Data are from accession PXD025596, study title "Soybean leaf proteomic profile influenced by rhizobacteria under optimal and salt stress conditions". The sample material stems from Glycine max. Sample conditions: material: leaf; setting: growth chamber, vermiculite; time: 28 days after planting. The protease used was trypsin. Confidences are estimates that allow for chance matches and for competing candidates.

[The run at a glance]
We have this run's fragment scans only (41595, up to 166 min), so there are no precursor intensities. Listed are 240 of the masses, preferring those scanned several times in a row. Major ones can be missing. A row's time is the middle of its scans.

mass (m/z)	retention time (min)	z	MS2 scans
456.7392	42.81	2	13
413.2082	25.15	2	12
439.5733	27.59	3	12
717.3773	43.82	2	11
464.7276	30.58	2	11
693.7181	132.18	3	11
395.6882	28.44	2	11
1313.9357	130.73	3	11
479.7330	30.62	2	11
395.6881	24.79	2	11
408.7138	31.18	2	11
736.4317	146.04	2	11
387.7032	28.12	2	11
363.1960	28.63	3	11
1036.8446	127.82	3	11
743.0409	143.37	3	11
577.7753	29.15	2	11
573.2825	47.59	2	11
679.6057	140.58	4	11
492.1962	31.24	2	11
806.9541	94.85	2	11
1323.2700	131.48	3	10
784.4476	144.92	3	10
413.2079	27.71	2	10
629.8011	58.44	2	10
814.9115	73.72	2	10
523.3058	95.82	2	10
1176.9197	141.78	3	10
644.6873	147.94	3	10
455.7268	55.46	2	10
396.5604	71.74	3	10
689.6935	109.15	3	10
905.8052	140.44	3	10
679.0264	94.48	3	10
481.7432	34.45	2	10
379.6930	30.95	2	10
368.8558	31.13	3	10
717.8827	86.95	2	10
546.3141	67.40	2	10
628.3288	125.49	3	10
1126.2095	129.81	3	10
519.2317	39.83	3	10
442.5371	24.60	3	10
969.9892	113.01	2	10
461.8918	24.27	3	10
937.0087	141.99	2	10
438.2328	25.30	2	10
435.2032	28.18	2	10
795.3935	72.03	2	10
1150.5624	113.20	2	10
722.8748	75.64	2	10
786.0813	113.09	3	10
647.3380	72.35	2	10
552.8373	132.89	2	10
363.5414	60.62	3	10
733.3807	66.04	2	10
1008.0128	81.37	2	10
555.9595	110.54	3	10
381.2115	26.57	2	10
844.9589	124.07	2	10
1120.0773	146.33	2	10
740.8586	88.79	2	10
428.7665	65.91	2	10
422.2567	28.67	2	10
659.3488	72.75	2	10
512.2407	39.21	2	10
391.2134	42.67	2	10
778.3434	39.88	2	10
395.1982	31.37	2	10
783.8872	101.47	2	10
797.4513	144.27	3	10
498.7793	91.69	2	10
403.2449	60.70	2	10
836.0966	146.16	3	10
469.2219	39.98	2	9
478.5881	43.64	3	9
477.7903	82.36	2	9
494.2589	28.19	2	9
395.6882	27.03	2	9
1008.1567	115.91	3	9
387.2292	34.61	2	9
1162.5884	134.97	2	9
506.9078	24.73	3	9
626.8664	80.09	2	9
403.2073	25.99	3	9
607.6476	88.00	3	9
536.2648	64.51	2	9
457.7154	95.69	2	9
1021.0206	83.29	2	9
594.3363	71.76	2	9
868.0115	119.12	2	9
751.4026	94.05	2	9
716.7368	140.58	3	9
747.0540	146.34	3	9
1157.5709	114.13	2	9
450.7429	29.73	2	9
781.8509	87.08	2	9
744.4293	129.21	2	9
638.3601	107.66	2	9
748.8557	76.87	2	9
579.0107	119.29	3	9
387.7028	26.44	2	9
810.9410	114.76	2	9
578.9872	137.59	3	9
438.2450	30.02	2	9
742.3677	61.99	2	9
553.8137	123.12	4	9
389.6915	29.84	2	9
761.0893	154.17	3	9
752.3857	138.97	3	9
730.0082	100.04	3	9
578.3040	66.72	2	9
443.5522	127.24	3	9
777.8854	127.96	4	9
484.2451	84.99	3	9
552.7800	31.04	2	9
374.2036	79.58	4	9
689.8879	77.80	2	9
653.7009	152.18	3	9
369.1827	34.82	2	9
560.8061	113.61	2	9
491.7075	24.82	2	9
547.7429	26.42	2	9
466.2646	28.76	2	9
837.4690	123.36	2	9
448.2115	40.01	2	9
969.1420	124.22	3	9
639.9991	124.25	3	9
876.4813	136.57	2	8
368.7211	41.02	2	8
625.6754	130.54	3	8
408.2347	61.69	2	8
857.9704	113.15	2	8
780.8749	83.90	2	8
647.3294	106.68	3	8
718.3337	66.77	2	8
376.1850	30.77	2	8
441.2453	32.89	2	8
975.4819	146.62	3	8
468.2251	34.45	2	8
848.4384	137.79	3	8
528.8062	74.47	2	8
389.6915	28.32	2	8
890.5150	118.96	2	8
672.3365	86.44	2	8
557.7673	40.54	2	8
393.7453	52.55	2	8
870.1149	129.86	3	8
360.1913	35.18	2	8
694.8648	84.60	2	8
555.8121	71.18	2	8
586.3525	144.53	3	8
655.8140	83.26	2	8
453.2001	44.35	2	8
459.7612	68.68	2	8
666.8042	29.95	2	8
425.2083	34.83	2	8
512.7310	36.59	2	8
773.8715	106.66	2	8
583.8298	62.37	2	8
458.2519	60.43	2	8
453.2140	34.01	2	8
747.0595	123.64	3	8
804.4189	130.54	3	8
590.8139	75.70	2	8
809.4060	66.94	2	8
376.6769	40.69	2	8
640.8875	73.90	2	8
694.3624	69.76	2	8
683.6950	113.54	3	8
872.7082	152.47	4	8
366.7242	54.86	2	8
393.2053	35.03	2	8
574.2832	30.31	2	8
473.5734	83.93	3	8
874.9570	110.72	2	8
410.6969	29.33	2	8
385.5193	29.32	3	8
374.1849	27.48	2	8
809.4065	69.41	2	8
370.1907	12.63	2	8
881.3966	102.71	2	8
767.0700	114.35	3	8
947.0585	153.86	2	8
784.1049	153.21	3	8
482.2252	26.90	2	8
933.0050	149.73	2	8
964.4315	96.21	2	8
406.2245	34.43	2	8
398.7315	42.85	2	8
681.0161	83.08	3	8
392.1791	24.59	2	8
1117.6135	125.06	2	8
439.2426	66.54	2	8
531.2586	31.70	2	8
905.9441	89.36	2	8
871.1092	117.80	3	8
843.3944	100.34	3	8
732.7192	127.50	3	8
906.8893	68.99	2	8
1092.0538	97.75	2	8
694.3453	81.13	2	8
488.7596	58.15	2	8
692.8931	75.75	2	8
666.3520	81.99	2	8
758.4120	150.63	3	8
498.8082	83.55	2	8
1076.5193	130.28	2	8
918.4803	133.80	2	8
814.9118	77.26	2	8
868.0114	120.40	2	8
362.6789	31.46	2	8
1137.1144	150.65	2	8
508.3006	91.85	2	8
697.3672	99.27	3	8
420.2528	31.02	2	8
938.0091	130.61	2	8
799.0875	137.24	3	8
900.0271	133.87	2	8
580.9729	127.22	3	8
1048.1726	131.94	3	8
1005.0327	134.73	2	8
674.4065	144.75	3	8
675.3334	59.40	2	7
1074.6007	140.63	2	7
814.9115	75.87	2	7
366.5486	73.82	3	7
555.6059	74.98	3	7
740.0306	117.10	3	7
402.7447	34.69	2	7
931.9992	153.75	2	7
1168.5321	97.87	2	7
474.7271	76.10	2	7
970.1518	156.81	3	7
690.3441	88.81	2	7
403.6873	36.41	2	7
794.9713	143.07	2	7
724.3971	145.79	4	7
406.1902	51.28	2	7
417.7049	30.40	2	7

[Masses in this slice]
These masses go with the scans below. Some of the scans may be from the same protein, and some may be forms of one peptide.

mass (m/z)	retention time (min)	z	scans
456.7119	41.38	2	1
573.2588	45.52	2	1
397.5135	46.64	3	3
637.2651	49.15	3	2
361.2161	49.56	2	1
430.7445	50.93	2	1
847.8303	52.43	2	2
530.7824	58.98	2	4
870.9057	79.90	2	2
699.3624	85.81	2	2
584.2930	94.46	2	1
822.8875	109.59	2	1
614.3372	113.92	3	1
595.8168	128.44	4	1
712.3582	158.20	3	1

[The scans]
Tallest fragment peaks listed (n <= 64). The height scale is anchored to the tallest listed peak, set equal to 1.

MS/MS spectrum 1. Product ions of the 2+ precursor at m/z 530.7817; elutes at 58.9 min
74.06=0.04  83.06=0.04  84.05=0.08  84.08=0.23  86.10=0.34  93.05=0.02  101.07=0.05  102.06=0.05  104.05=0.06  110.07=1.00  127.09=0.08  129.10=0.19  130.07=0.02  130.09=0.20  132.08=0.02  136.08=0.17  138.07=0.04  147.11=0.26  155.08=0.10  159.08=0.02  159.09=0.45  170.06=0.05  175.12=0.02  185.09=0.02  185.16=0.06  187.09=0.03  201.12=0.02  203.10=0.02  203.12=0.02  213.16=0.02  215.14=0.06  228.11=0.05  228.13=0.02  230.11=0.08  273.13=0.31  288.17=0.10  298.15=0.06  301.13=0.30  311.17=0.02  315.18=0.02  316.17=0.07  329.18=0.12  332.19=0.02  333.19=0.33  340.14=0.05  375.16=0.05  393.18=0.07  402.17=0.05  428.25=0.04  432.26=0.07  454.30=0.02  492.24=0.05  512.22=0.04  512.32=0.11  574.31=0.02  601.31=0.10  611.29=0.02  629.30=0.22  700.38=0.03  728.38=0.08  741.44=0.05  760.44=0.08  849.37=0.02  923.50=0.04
Peaks accounted for:
110.07  H immonium
159.09  W immonium
333.19  y2
273.13  a2
301.13  b2
147.11  y1
84.08  K-NH3 immonium
629.30  b5
130.09  y1-NH3
129.10  y1-H2O
136.08  Y immonium
329.18  int TQV
601.31  a5
84.05  Q-NH3 immonium
230.11  int TQ
760.44  y6
728.38  b6
393.18  int YTQ
316.17  y2-NH3
432.26  y3
492.24  int YTQV
101.07  Q immonium
402.17  b3
375.16  int YTQ-H2O
74.06  T immonium
428.25  int TQVV
512.22  b4-H2O
923.50  y7
700.38  a6
611.29  b5-H2O
228.13  int QV
311.17  int TQV-H2O
315.18  y2-H2O
Best match: HYTQVVWK
Posterior probability: 99%
Alternative assignments: -

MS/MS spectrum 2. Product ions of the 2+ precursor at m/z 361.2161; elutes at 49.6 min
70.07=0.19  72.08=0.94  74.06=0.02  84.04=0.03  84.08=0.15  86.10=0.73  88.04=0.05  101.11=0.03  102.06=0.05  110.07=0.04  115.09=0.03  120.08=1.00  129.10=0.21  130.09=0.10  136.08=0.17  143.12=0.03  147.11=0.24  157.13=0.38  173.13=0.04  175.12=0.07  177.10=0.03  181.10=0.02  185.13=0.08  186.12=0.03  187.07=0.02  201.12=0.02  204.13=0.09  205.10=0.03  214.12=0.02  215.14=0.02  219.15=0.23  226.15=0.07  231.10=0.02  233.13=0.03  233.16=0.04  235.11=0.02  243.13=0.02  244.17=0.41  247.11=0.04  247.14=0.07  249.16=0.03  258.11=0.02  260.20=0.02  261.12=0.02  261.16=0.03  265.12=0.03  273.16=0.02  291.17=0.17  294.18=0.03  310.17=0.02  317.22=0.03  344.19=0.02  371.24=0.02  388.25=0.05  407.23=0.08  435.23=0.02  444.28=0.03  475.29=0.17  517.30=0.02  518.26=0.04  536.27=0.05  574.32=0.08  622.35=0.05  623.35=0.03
Peaks accounted for:
120.08  F immonium
72.08  V immonium
86.10  L/I immonium
157.13  int LA-CO
147.11  y1
219.15  a2
129.10  y1-H2O
291.17  y3
475.29  y5
84.08  K-NH3 immonium
130.09  y1-NH3
204.13  y2
185.13  int LA
247.14  b2
622.35  y6
233.16  int FL-CO
261.16  int FL
101.11  K immonium
186.12  y2-H2O
273.16  y3-H2O
344.19  y4-H2O
Best match: VFLASGK
Posterior probability: 95%
Alternative assignments: -

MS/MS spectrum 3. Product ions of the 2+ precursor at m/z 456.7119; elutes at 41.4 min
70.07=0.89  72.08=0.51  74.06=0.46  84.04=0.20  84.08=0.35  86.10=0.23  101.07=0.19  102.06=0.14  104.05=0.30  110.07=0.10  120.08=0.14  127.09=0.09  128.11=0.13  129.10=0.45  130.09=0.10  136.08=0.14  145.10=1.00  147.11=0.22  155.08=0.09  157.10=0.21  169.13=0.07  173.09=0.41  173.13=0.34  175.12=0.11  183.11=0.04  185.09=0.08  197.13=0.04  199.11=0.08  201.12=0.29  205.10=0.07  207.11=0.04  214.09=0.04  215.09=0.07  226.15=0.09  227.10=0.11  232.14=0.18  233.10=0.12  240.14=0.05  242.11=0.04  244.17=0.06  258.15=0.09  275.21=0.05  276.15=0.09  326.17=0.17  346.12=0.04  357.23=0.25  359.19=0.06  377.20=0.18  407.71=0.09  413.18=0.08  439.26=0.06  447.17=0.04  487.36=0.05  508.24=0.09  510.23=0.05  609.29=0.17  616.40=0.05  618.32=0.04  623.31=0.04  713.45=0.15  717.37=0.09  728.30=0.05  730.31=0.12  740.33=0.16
Peaks accounted for:
145.10  a2
74.06  a1
129.10  y1-H2O
173.09  b2
84.08  K-NH3 immonium
104.05  M immonium
147.11  y1
84.04  E-H2O immonium
377.20  y3
609.29  y5
740.33  y6
102.06  E immonium
130.09  y1-NH3
155.08  b2-H2O
258.15  y2-H2O
508.24  y4
276.15  y2
359.19  y3-H2O
Best match: TAMTMTEK
Posterior probability: 99%
Alternative assignments: -

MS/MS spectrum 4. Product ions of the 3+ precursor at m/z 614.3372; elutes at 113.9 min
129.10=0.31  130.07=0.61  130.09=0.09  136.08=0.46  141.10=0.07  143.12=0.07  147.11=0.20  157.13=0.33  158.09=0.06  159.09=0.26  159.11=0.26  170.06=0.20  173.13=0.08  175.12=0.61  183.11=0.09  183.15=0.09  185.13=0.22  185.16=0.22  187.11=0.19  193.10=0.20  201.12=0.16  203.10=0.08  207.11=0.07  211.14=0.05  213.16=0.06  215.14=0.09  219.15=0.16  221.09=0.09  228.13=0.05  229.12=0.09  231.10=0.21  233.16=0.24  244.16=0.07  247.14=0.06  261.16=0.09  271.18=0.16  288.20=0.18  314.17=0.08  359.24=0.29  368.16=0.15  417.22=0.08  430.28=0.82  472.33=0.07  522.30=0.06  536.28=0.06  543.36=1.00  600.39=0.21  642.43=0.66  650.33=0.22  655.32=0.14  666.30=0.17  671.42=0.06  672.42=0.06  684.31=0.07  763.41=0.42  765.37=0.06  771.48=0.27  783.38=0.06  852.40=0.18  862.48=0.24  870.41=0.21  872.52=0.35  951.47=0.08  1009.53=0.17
Peaks accounted for:
543.36  y5
430.28  y4
642.43  y6
175.12  y1
872.52  y8
157.13  int IA-CO
359.24  y3
771.48  y7
159.11  a2
185.16  int VI-CO
185.13  int IA
231.10  int TE
870.41  b9
187.11  b2
288.20  y2
852.40  b9-H2O
271.18  y2-NH3
201.12  int VT
655.32  b6
183.11  int VT-H2O
229.12  int EV
173.13  int VT-CO
203.10  int TE-CO
951.47  b10-H2O
765.37  b8-H2O
213.16  int VI
783.38  b8
158.09  y1-NH3
Best match: VSPSHFAGSVTEVIAAIR
Posterior probability: 99%
Alternative assignments: -

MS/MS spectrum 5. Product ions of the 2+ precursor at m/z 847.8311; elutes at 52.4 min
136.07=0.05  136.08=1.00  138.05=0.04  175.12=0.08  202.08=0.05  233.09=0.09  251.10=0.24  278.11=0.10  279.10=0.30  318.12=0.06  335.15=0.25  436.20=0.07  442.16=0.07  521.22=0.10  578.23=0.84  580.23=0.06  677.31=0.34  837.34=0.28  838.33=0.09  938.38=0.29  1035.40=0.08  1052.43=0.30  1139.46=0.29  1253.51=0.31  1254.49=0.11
Peaks accounted for:
136.08  Y immonium
578.23  y5
677.31  y6
1253.51  y11
1052.43  y9
279.10  b2
1139.46  y10
938.38  y8
837.34  y7
335.15  y2
251.10  a2
278.11  int YN
521.22  y4
175.12  y1
1035.40  y9-NH3
442.16  b3
318.12  y2-NH3
202.08  int NS
Best match: YDYNSNTC[+57.0215]VGGEC[+57.0215]R
Posterior probability: 99%
Alternative assignments: -

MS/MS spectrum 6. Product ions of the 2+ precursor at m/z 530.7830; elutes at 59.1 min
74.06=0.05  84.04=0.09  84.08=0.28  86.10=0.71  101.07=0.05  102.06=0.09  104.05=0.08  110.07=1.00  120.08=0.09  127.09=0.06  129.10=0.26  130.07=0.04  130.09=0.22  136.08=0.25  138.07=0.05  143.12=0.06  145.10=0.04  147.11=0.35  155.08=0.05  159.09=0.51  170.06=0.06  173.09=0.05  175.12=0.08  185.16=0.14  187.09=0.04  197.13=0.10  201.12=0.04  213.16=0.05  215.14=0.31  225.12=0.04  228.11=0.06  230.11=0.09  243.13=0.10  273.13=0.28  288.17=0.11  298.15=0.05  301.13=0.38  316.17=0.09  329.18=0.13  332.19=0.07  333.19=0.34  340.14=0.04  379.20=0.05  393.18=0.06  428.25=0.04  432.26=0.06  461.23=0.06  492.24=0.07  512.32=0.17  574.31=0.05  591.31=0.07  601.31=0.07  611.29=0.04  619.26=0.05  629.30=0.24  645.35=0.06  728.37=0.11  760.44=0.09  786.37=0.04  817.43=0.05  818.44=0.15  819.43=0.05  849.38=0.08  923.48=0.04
The same precursor as scan 1 and at about the same time. The peaks in common include scan 1's b2, b5, b6, y1, y2, y3 and y6.
Peaks accounted for:
110.07  H immonium
159.09  W immonium
301.13  b2
147.11  y1
333.19  y2
273.13  a2
84.08  K-NH3 immonium
129.10  y1-H2O
136.08  Y immonium
629.30  b5
130.09  y1-NH3
329.18  int TQV
728.37  b6
316.17  y2-NH3
230.11  int TQ
84.04  Q-NH3 immonium
760.44  y6
601.31  a5
492.24  int YTQV
432.26  y3
393.18  int YTQ
101.07  Q immonium
74.06  T immonium
428.25  int TQVV
611.29  b5-H2O
Best match: HYTQVVWK
Posterior probability: 99%
Alternative assignments: -

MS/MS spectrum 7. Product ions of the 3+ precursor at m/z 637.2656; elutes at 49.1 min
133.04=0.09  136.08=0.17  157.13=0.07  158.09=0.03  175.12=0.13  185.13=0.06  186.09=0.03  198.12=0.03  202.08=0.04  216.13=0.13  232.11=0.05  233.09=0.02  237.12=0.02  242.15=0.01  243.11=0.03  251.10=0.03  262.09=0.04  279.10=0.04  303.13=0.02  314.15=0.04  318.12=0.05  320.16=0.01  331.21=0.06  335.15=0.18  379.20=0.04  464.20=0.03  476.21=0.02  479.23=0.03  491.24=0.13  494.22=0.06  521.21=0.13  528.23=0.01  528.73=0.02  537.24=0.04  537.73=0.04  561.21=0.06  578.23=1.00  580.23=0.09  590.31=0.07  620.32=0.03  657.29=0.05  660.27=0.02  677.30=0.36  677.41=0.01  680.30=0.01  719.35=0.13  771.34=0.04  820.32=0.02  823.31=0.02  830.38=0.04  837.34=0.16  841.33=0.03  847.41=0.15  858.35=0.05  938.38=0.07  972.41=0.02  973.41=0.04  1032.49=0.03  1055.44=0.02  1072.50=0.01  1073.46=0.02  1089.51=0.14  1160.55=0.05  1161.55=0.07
Compared with scan 5, this peptide measures about 215.13 Da heavier. The peaks in common include that scan's y1, y2, y4, y5, y6, y7 and y8. Moved by the same mass: that scan's b2 to 494.22 (b4 here), b3 to 657.29 (b5 here).
Peaks accounted for:
578.23  y5
677.30  y6
335.15  y2
136.08  Y immonium
837.34  y7
216.13  b2
521.21  y4
175.12  y1
133.04  C(cam) immonium
938.38  y8
494.22  b4
561.21  y5-NH3
657.29  b5
318.12  y2-NH3
858.35  b7
279.10  int YD
262.09  int TC[+57.0215]
537.73  b9++ isotope
537.24  b9++
771.34  b6
379.20  b3
202.08  int NS
158.09  y1-NH3
198.12  b2-H2O
464.20  y3
251.10  int YD-CO
841.33  b7-NH3
1073.46  b9
972.41  b8
303.13  int SNT
820.32  y7-NH3
528.73  b9-H2O++ isotope
1055.44  b9-H2O
660.27  y6-NH3
476.21  b4-H2O
528.23  b9-H2O++
Best match: SKYDYNSNTC[+57.0215]VGGEC[+57.0215]R
Posterior probability: 99%
Alternative assignments: -
Apparently also in the isolation window: IAGGQQEVC[+57.0215]GVR/2 at m/z 637.32, with b2 185.13, b3 242.15, y3 331.21, y4 491.24, y5 590.31, y6 719.35, y7 847.41, y9 1032.49, y10 1089.51, y11 1160.55

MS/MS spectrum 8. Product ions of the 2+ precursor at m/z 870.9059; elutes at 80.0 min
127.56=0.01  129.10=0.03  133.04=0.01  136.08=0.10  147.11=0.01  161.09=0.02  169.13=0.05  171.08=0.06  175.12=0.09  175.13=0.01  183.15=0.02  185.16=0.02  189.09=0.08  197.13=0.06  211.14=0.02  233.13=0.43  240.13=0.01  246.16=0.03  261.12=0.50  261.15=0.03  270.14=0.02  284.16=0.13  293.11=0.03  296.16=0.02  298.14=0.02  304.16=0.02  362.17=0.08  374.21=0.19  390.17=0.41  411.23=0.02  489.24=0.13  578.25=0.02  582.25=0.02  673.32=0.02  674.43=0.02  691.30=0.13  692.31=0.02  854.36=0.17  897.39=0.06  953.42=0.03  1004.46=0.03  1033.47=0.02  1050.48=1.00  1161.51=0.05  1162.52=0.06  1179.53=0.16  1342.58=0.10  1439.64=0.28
Peaks accounted for:
1050.48  y9
261.12  int PY
233.13  int PY-CO
390.17  int PYE
1439.64  y12
374.21  y3
854.36  y7
1179.53  y10
489.24  y4
691.30  y6
284.16  b3-H2O
136.08  Y immonium
1342.58  y11
175.12  y1
189.09  b2
197.13  int PV
171.08  b2-H2O
1162.52  y10-H2O isotope
1161.51  y10-H2O
169.13  int PV-CO
293.11  int YE
953.42  y8
246.16  y2
1033.47  y9-NH3
211.14  int LP
673.32  b6-H2O
161.09  a2
183.15  int LP-CO
Best match: TSLPYEPVYSDDQAR
Posterior probability: 99%
Alternative assignments: -

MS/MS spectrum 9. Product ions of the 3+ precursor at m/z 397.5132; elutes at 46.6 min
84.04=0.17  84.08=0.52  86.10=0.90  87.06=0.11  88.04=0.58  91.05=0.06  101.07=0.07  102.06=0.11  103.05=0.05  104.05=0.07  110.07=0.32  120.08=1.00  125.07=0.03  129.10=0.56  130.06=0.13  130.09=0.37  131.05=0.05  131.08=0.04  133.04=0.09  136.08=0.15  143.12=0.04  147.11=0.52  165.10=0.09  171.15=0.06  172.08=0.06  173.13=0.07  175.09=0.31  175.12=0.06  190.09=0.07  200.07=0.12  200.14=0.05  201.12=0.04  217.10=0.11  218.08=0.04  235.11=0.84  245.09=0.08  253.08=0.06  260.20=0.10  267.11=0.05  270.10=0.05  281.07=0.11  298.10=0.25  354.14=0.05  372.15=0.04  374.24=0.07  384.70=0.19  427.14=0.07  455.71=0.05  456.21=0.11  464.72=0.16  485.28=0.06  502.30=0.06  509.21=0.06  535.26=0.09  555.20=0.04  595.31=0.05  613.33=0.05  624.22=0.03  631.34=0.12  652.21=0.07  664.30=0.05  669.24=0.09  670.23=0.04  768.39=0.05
Peaks accounted for:
120.08  F immonium
86.10  L/I immonium
235.11  a2
88.04  a1
129.10  y1-H2O
84.08  K-NH3 immonium
147.11  y1
130.09  y1-NH3
110.07  H immonium
298.10  int C[+57.0215]H
384.70  y6++
84.04  E-H2O immonium
464.72  y7++
631.34  y5
102.06  E immonium
87.06  N immonium
456.21  y7-NH3++
260.20  y2
133.04  C(cam) immonium
245.09  b2-H2O
427.14  int C[+57.0215]HE
374.24  y3
101.07  Q immonium
485.28  y4-NH3
509.21  int HEQN
502.30  y4
354.14  int EQN-H2O
455.71  y7-H2O++
768.39  y6
613.33  y5-H2O
270.10  int C[+57.0215]H-CO
267.11  int HE
555.20  int C[+57.0215]HEQ
372.15  int EQN
Best match: DFC[+57.0215]HEQNIK
Posterior probability: 99%
Alternative assignments: -

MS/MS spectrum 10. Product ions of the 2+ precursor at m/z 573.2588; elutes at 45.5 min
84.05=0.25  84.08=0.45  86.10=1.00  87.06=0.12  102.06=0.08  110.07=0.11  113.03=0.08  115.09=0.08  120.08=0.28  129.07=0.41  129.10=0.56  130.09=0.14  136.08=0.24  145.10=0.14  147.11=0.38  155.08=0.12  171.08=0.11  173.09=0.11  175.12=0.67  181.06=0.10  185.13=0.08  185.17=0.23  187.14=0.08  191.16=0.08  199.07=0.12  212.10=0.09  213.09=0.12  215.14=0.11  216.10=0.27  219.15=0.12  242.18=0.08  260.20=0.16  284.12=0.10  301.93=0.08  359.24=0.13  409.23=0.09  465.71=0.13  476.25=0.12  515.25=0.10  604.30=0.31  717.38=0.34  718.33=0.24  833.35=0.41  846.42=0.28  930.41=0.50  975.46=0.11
Peaks accounted for:
86.10  L/I immonium
175.12  y1
930.41  y8
833.35  y7
216.10  b2
84.05  E-H2O immonium
718.33  y6
359.24  y3
465.71  y8++
199.07  b2-NH3
87.06  N immonium
102.06  E immonium
Best match: TNPDDEDALR
Posterior probability: 99%
Alternative assignments: -

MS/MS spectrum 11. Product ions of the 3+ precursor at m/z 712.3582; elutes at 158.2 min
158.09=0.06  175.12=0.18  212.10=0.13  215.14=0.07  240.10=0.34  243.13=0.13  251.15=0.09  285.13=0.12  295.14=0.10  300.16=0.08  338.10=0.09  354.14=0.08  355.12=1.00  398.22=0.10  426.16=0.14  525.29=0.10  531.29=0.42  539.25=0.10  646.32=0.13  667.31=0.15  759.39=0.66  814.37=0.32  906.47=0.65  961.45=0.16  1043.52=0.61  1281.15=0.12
Peaks accounted for:
355.12  b3-NH3
759.39  y6
906.47  y7
1043.52  y8
531.29  y4
240.10  b2-NH3
814.37  b7-H2O
175.12  y1
961.45  b8-H2O
667.31  b6-H2O
426.16  b4-NH3
243.13  int LE
646.32  y5
285.13  int HF
539.25  b5-NH3
398.22  int FLH
295.14  int FF
251.15  int LH
354.14  b3-H2O
300.16  int DAL
215.14  int LE-CO
158.09  y1-NH3
Best match: QQDALEFFLHFLDQVER
Posterior probability: 90%
Alternative assignments: -

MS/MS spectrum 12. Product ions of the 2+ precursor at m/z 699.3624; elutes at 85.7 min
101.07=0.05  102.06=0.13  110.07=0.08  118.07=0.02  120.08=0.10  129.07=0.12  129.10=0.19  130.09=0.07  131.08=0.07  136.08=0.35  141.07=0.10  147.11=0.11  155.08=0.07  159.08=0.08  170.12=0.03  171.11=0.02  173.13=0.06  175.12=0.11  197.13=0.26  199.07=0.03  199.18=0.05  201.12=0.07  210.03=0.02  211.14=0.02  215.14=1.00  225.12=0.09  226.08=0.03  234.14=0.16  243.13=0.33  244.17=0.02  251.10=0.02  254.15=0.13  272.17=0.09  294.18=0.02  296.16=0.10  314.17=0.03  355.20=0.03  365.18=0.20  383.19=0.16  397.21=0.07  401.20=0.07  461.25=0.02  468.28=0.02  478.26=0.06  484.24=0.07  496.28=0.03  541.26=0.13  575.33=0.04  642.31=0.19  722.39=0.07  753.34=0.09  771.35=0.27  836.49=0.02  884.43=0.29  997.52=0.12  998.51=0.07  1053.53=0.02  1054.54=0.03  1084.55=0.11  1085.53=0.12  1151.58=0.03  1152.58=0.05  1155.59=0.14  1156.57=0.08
Peaks accounted for:
215.14  a2
136.08  Y immonium
243.13  b2
884.43  y8
771.35  y7
642.31  y6
129.10  y1-H2O
383.19  b4-H2O
234.14  y2
1155.59  y11
541.26  y5
102.06  a1
997.52  y9
147.11  y1
1084.55  y10
141.07  int AS-H2O
296.16  b3-H2O
225.12  b2-H2O
753.34  y7-H2O
159.08  int AS
484.24  y4
397.21  y3
201.12  int SL
131.08  int AS-CO
130.09  y1-NH3
401.20  b4
173.13  int SL-CO
496.28  b5-H2O
314.17  b3
251.10  int SY
Best match: EIASLIETGSYSK
Posterior probability: 70%
Alternative assignments: EIASIIETGSYSK [30%]

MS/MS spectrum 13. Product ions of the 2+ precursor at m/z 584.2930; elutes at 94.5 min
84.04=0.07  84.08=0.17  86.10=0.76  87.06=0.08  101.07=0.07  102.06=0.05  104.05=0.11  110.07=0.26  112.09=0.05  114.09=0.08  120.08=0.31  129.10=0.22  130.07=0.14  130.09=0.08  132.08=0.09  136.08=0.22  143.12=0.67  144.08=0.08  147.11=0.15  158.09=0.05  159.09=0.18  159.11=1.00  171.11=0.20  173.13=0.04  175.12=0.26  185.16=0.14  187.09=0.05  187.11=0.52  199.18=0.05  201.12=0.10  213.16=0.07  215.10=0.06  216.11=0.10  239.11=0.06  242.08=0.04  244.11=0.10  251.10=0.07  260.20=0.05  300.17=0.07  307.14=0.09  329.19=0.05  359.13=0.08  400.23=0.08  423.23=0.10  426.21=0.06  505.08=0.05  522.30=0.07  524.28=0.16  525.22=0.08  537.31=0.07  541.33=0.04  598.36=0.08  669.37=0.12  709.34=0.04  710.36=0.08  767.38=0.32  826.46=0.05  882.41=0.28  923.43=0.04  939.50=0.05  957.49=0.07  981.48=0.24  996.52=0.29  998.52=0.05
Peaks accounted for:
159.11  a2
187.11  b2
767.38  y6
120.08  F immonium
882.41  y7
175.12  y1
981.48  y8
159.09  W immonium
524.28  y4
423.23  y3
710.36  y5
359.13  int DGW
158.09  y1-NH3
112.09  R-NH3 immonium
Best match: SVVDGWTTFR
Posterior probability: 99%
Alternative assignments: -

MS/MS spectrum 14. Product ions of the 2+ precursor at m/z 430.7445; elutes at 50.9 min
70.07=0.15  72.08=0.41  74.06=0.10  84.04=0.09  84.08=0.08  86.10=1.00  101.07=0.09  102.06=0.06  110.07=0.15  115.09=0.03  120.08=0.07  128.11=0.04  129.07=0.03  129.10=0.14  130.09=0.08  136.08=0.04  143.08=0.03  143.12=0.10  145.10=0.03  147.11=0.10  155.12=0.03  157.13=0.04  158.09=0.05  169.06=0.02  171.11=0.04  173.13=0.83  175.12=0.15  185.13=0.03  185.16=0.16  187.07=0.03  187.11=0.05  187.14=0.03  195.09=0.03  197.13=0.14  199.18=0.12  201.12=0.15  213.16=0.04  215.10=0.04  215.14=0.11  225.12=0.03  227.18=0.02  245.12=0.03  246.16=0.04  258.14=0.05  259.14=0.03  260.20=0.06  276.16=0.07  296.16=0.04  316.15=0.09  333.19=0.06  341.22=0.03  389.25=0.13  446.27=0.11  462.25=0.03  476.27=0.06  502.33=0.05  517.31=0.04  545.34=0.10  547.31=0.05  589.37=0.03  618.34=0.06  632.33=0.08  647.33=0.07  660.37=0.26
Peaks accounted for:
86.10  L/I immonium
173.13  a2
72.08  V immonium
660.37  y6
185.16  int VI-CO
201.12  b2
175.12  y1
446.27  y4
74.06  a1
545.34  y5
316.15  b3
333.19  y3
187.11  int VD-CO
158.09  y1-NH3
157.13  int IA-CO
215.10  int VD
213.16  int VI
245.12  y2-NH3
185.13  int IA
Best match: TVDVIASR
Posterior probability: 99%
Alternative assignments: -

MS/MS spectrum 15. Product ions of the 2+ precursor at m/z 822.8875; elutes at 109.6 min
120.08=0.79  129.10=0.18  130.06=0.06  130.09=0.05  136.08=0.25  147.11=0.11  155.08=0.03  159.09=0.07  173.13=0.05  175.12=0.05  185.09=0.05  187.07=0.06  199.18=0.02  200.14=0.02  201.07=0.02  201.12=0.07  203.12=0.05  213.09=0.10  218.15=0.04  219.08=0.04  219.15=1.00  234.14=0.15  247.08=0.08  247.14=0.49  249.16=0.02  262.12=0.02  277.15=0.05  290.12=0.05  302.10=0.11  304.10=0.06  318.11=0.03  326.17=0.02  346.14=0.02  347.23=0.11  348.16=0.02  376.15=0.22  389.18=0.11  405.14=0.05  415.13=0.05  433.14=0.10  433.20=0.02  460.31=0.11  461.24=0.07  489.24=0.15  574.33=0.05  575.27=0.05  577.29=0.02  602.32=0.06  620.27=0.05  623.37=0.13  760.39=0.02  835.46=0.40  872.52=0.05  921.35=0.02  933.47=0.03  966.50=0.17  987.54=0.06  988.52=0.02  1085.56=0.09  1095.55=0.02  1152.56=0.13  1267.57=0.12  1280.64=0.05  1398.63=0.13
Peaks accounted for:
219.15  a2
120.08  F immonium
247.14  b2
835.46  y7
136.08  Y immonium
376.15  int PDY
129.10  y1-H2O
966.50  y8
234.14  y2
489.24  int PDYL
623.37  y5
1398.63  y12
1152.56  y10
1267.57  y11
147.11  y1
302.10  int DGE
460.31  y4
347.23  y3
433.14  int MDGE
213.09  int PD
247.08  int MD
201.12  int LS
602.32  int PDYLL
304.10  int MDG
187.07  int GE
130.09  y1-NH3
277.15  int YL
173.13  int LS-CO
185.09  int PD-CO
219.08  int MD-CO
318.11  int GEM
1095.55  y9
249.16  int YL-CO
346.14  int VMD
Best match: FVMDGEMPDYLLSK
Posterior probability: 99%
Alternative assignments: -

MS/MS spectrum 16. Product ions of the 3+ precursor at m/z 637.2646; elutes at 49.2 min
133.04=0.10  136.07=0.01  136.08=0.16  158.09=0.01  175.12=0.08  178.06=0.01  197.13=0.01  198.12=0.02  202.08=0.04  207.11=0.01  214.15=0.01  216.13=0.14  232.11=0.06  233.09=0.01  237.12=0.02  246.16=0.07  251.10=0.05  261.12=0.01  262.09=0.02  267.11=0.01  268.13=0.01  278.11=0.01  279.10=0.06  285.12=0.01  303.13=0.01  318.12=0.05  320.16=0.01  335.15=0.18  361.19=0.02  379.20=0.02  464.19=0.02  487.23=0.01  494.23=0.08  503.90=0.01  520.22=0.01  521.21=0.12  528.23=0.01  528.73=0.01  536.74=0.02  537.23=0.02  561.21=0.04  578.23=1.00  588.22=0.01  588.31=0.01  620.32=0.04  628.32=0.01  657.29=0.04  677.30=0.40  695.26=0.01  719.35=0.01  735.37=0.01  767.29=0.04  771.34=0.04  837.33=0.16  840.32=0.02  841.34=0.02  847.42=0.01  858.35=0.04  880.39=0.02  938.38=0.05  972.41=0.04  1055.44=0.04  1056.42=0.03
Same precursor as scan 7 and at about the same time. Recurring here: that scan's y1, y2, y3, y4, y5, y6, y7 and y8.
Peaks accounted for:
578.23  y5
677.30  y6
335.15  y2
837.33  y7
136.08  Y immonium
216.13  b2
521.21  y4
133.04  C(cam) immonium
494.23  b4
175.12  y1
279.10  int YD
938.38  y8
318.12  y2-NH3
251.10  int YD-CO
657.29  b5
561.21  y5-NH3
202.08  int NS
771.34  b6
972.41  b8
1055.44  b9-H2O
1056.42  b9-NH3
379.20  b3
537.23  b9++
262.09  int TC[+57.0215]
464.19  y3
361.19  b3-H2O
841.34  b7-NH3
198.12  b2-H2O
528.73  b9-H2O++ isotope
278.11  int YN
528.23  b9-H2O++
158.09  y1-NH3
Best match: SKYDYNSNTC[+57.0215]VGGEC[+57.0215]R
Posterior probability: 99%
Alternative assignments: -

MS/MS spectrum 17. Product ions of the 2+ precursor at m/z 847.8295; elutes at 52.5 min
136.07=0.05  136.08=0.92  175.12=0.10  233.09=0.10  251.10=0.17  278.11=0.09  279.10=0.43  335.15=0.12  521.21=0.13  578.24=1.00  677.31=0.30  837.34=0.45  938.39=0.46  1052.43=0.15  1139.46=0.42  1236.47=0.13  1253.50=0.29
Same precursor as scan 5 and at about the same time. Shared peaks include that scan's y4, y5, y6, y7, y8, y9, y10 and y11.
Peaks accounted for:
578.24  y5
136.08  Y immonium
938.39  y8
837.34  y7
279.10  b2
1139.46  y10
677.31  y6
1253.50  y11
251.10  a2
1052.43  y9
521.21  y4
1236.47  y11-NH3
335.15  y2
175.12  y1
278.11  int YN
Best match: YDYNSNTC[+57.0215]VGGEC[+57.0215]R
Posterior probability: 99%
Alternative assignments: -

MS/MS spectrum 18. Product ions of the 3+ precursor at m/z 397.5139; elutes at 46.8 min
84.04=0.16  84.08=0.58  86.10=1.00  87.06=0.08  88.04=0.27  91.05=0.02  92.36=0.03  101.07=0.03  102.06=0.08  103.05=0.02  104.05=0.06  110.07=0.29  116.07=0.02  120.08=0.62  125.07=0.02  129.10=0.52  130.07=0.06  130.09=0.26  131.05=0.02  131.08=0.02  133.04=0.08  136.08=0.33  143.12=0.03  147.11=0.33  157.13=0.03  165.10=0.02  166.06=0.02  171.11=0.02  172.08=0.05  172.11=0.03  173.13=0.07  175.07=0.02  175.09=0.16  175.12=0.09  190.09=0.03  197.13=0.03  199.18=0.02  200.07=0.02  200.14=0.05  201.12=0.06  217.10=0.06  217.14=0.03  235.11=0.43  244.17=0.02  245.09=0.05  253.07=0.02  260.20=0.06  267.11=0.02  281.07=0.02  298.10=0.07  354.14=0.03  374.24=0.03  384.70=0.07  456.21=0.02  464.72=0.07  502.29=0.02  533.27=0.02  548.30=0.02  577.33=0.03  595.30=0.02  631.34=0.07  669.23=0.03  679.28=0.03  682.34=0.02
The same precursor as scan 9 and at about the same time. The peaks in common include scan 9's y1, y2, y3, y4, y5, y6++ and y7++.
Peaks accounted for:
86.10  L/I immonium
120.08  F immonium
84.08  K-NH3 immonium
129.10  y1-H2O
235.11  a2
147.11  y1
110.07  H immonium
88.04  a1
130.09  y1-NH3
84.04  E-H2O immonium
102.06  E immonium
87.06  N immonium
133.04  C(cam) immonium
298.10  int C[+57.0215]H
384.70  y6++
464.72  y7++
631.34  y5
260.20  y2
245.09  b2-H2O
101.07  Q immonium
374.24  y3
456.21  y7-NH3++
502.29  y4
267.11  int HE
Best match: DFC[+57.0215]HEQNIK
Posterior probability: 99%
Alternative assignments: -

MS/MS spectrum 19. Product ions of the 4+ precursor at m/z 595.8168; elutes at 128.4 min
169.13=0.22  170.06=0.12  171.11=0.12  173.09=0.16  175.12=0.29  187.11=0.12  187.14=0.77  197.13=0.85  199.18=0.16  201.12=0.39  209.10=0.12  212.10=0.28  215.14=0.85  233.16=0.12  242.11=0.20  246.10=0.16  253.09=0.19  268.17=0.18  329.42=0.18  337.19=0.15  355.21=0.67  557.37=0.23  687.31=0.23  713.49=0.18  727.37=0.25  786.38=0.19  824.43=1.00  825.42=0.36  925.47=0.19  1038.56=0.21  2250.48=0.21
Peaks accounted for:
824.43  y8
197.13  b2-H2O
215.14  b2
187.14  a2
355.21  y3
201.12  y2-NH3
825.42  y15++
727.37  y7
1038.56  y10
242.11  int PGS
925.47  y9
268.17  b3-H2O
173.09  int TA
209.10  int HA
Best match: LTASAISSFLDHVLTPGSEVHAK
Posterior probability: 90%
Alternative assignments: -

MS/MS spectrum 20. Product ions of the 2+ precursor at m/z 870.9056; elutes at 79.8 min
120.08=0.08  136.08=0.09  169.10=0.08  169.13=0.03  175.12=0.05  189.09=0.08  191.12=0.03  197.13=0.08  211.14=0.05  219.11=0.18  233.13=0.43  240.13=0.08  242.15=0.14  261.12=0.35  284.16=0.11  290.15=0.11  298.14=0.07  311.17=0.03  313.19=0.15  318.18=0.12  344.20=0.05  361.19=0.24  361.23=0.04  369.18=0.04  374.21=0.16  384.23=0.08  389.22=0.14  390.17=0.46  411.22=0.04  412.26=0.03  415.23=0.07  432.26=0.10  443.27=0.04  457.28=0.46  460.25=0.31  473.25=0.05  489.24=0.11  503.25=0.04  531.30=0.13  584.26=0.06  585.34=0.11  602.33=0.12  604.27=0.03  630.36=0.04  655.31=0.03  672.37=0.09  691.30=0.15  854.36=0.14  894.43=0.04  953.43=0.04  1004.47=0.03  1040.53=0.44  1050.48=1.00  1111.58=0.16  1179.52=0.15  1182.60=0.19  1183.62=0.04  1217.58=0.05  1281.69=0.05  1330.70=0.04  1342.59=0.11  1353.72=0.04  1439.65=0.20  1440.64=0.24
The same precursor as scan 8 and at about the same time. Shared peaks include scan 8's y4, y6, y7, y8, y9, y10, y11 and y12.
Peaks accounted for:
1050.48  y9
390.17  int PYE
1440.64  y12 isotope
1439.65  y12
374.21  y3
691.30  y6
1179.52  y10
854.36  y7
489.24  y4
1342.59  y11
284.16  b3-H2O
136.08  Y immonium
189.09  b2
175.12  y1
503.25  int LPYE
953.43  y8
604.27  y5
Best match: TSLPYEPVYSDDQAR
Posterior probability: 99%
Alternative assignments: -
Apparently also in the isolation window: FAVAAVAAPAAESGAPAAAK/2 at m/z 870.97, with b2 219.11, b3 318.18, b4 389.22, y5 457.28, b5 460.25, y7 585.34, b7 630.36, y8 672.37, y12 1040.53, y13 1111.58

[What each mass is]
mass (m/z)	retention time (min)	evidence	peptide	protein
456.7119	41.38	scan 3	TAMTMTEK	Aconitase/3-isopropylmalate dehydratase large subunit alpha/beta/alpha domain-containing protein (K7MP05)
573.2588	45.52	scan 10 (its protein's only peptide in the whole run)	TNPDDEDALR	Uncharacterized protein (A0A0R0GHB3) (rests on one peptide)
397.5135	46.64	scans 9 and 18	DFC[+57.0215]HEQNIK	Aconitase/3-isopropylmalate dehydratase large subunit alpha/beta/alpha domain-containing protein (K7MP05)
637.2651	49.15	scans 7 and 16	SKYDYNSNTC[+57.0215]VGGEC[+57.0215]R	PR1-8
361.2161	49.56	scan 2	VFLASGK	Aconitase/3-isopropylmalate dehydratase large subunit alpha/beta/alpha domain-containing protein (K7MP05)
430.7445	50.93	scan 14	TVDVIASR	PCI domain-containing protein (I1K7H0)
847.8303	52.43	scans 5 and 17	YDYNSNTC[+57.0215]VGGEC[+57.0215]R	PR1-8
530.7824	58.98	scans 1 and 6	HYTQVVWK	PR1-8
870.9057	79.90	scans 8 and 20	TSLPYEPVYSDDQAR	Aconitase/3-isopropylmalate dehydratase large subunit alpha/beta/alpha domain-containing protein (K7MP05)
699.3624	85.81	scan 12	EIASLIETGSYSK (I or L uncertain)	PCI domain-containing protein (I1K7H0)
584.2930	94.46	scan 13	SVVDGWTTFR	Pectinesterase (I1MS29)
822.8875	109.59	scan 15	FVMDGEMPDYLLSK	Aconitase/3-isopropylmalate dehydratase large subunit alpha/beta/alpha domain-containing protein (K7MP05)
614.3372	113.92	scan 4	VSPSHFAGSVTEVIAAIR	Pectinesterase (I1MS29)
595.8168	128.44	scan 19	LTASAISSFLDHVLTPGSEVHAK	PCI domain-containing protein (I1K7H0)
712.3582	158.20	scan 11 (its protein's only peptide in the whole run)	QQDALEFFLHFLDQVER	Ubiquitin carboxyl-terminal hydrolase (I1KE56) (rests on one peptide)

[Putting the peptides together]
- Scans 1, 5, 6, 7, 16 and 17: 3 peptides of Pathosis-related protein 1 (PR1-8, K7M9X3). These scans cover residues 107-130 of its 165 residues.
- Scans 2, 3, 8, 9, 15, 18 and 20: 5 peptides of Aconitase/3-isopropylmalate dehydratase large subunit alpha/beta/alpha domain-containing protein (GLYMA_17G256100, K7MP05). These scans cover residues 58-65, 143-151, 232-245, 311-325 and 383-389 of its 959 residues.
- Scans 4 and 13: 2 peptides of Pectinesterase (LOC100814987, I1MS29). These scans cover residues 45-62 and 273-282 of its 518 residues.
- Scans 12, 14 and 19: 3 peptides of PCI domain-containing protein (LOC100814379, I1K7H0). These scans cover residues 30-42, 61-83 and 155-162 of its 487 residues.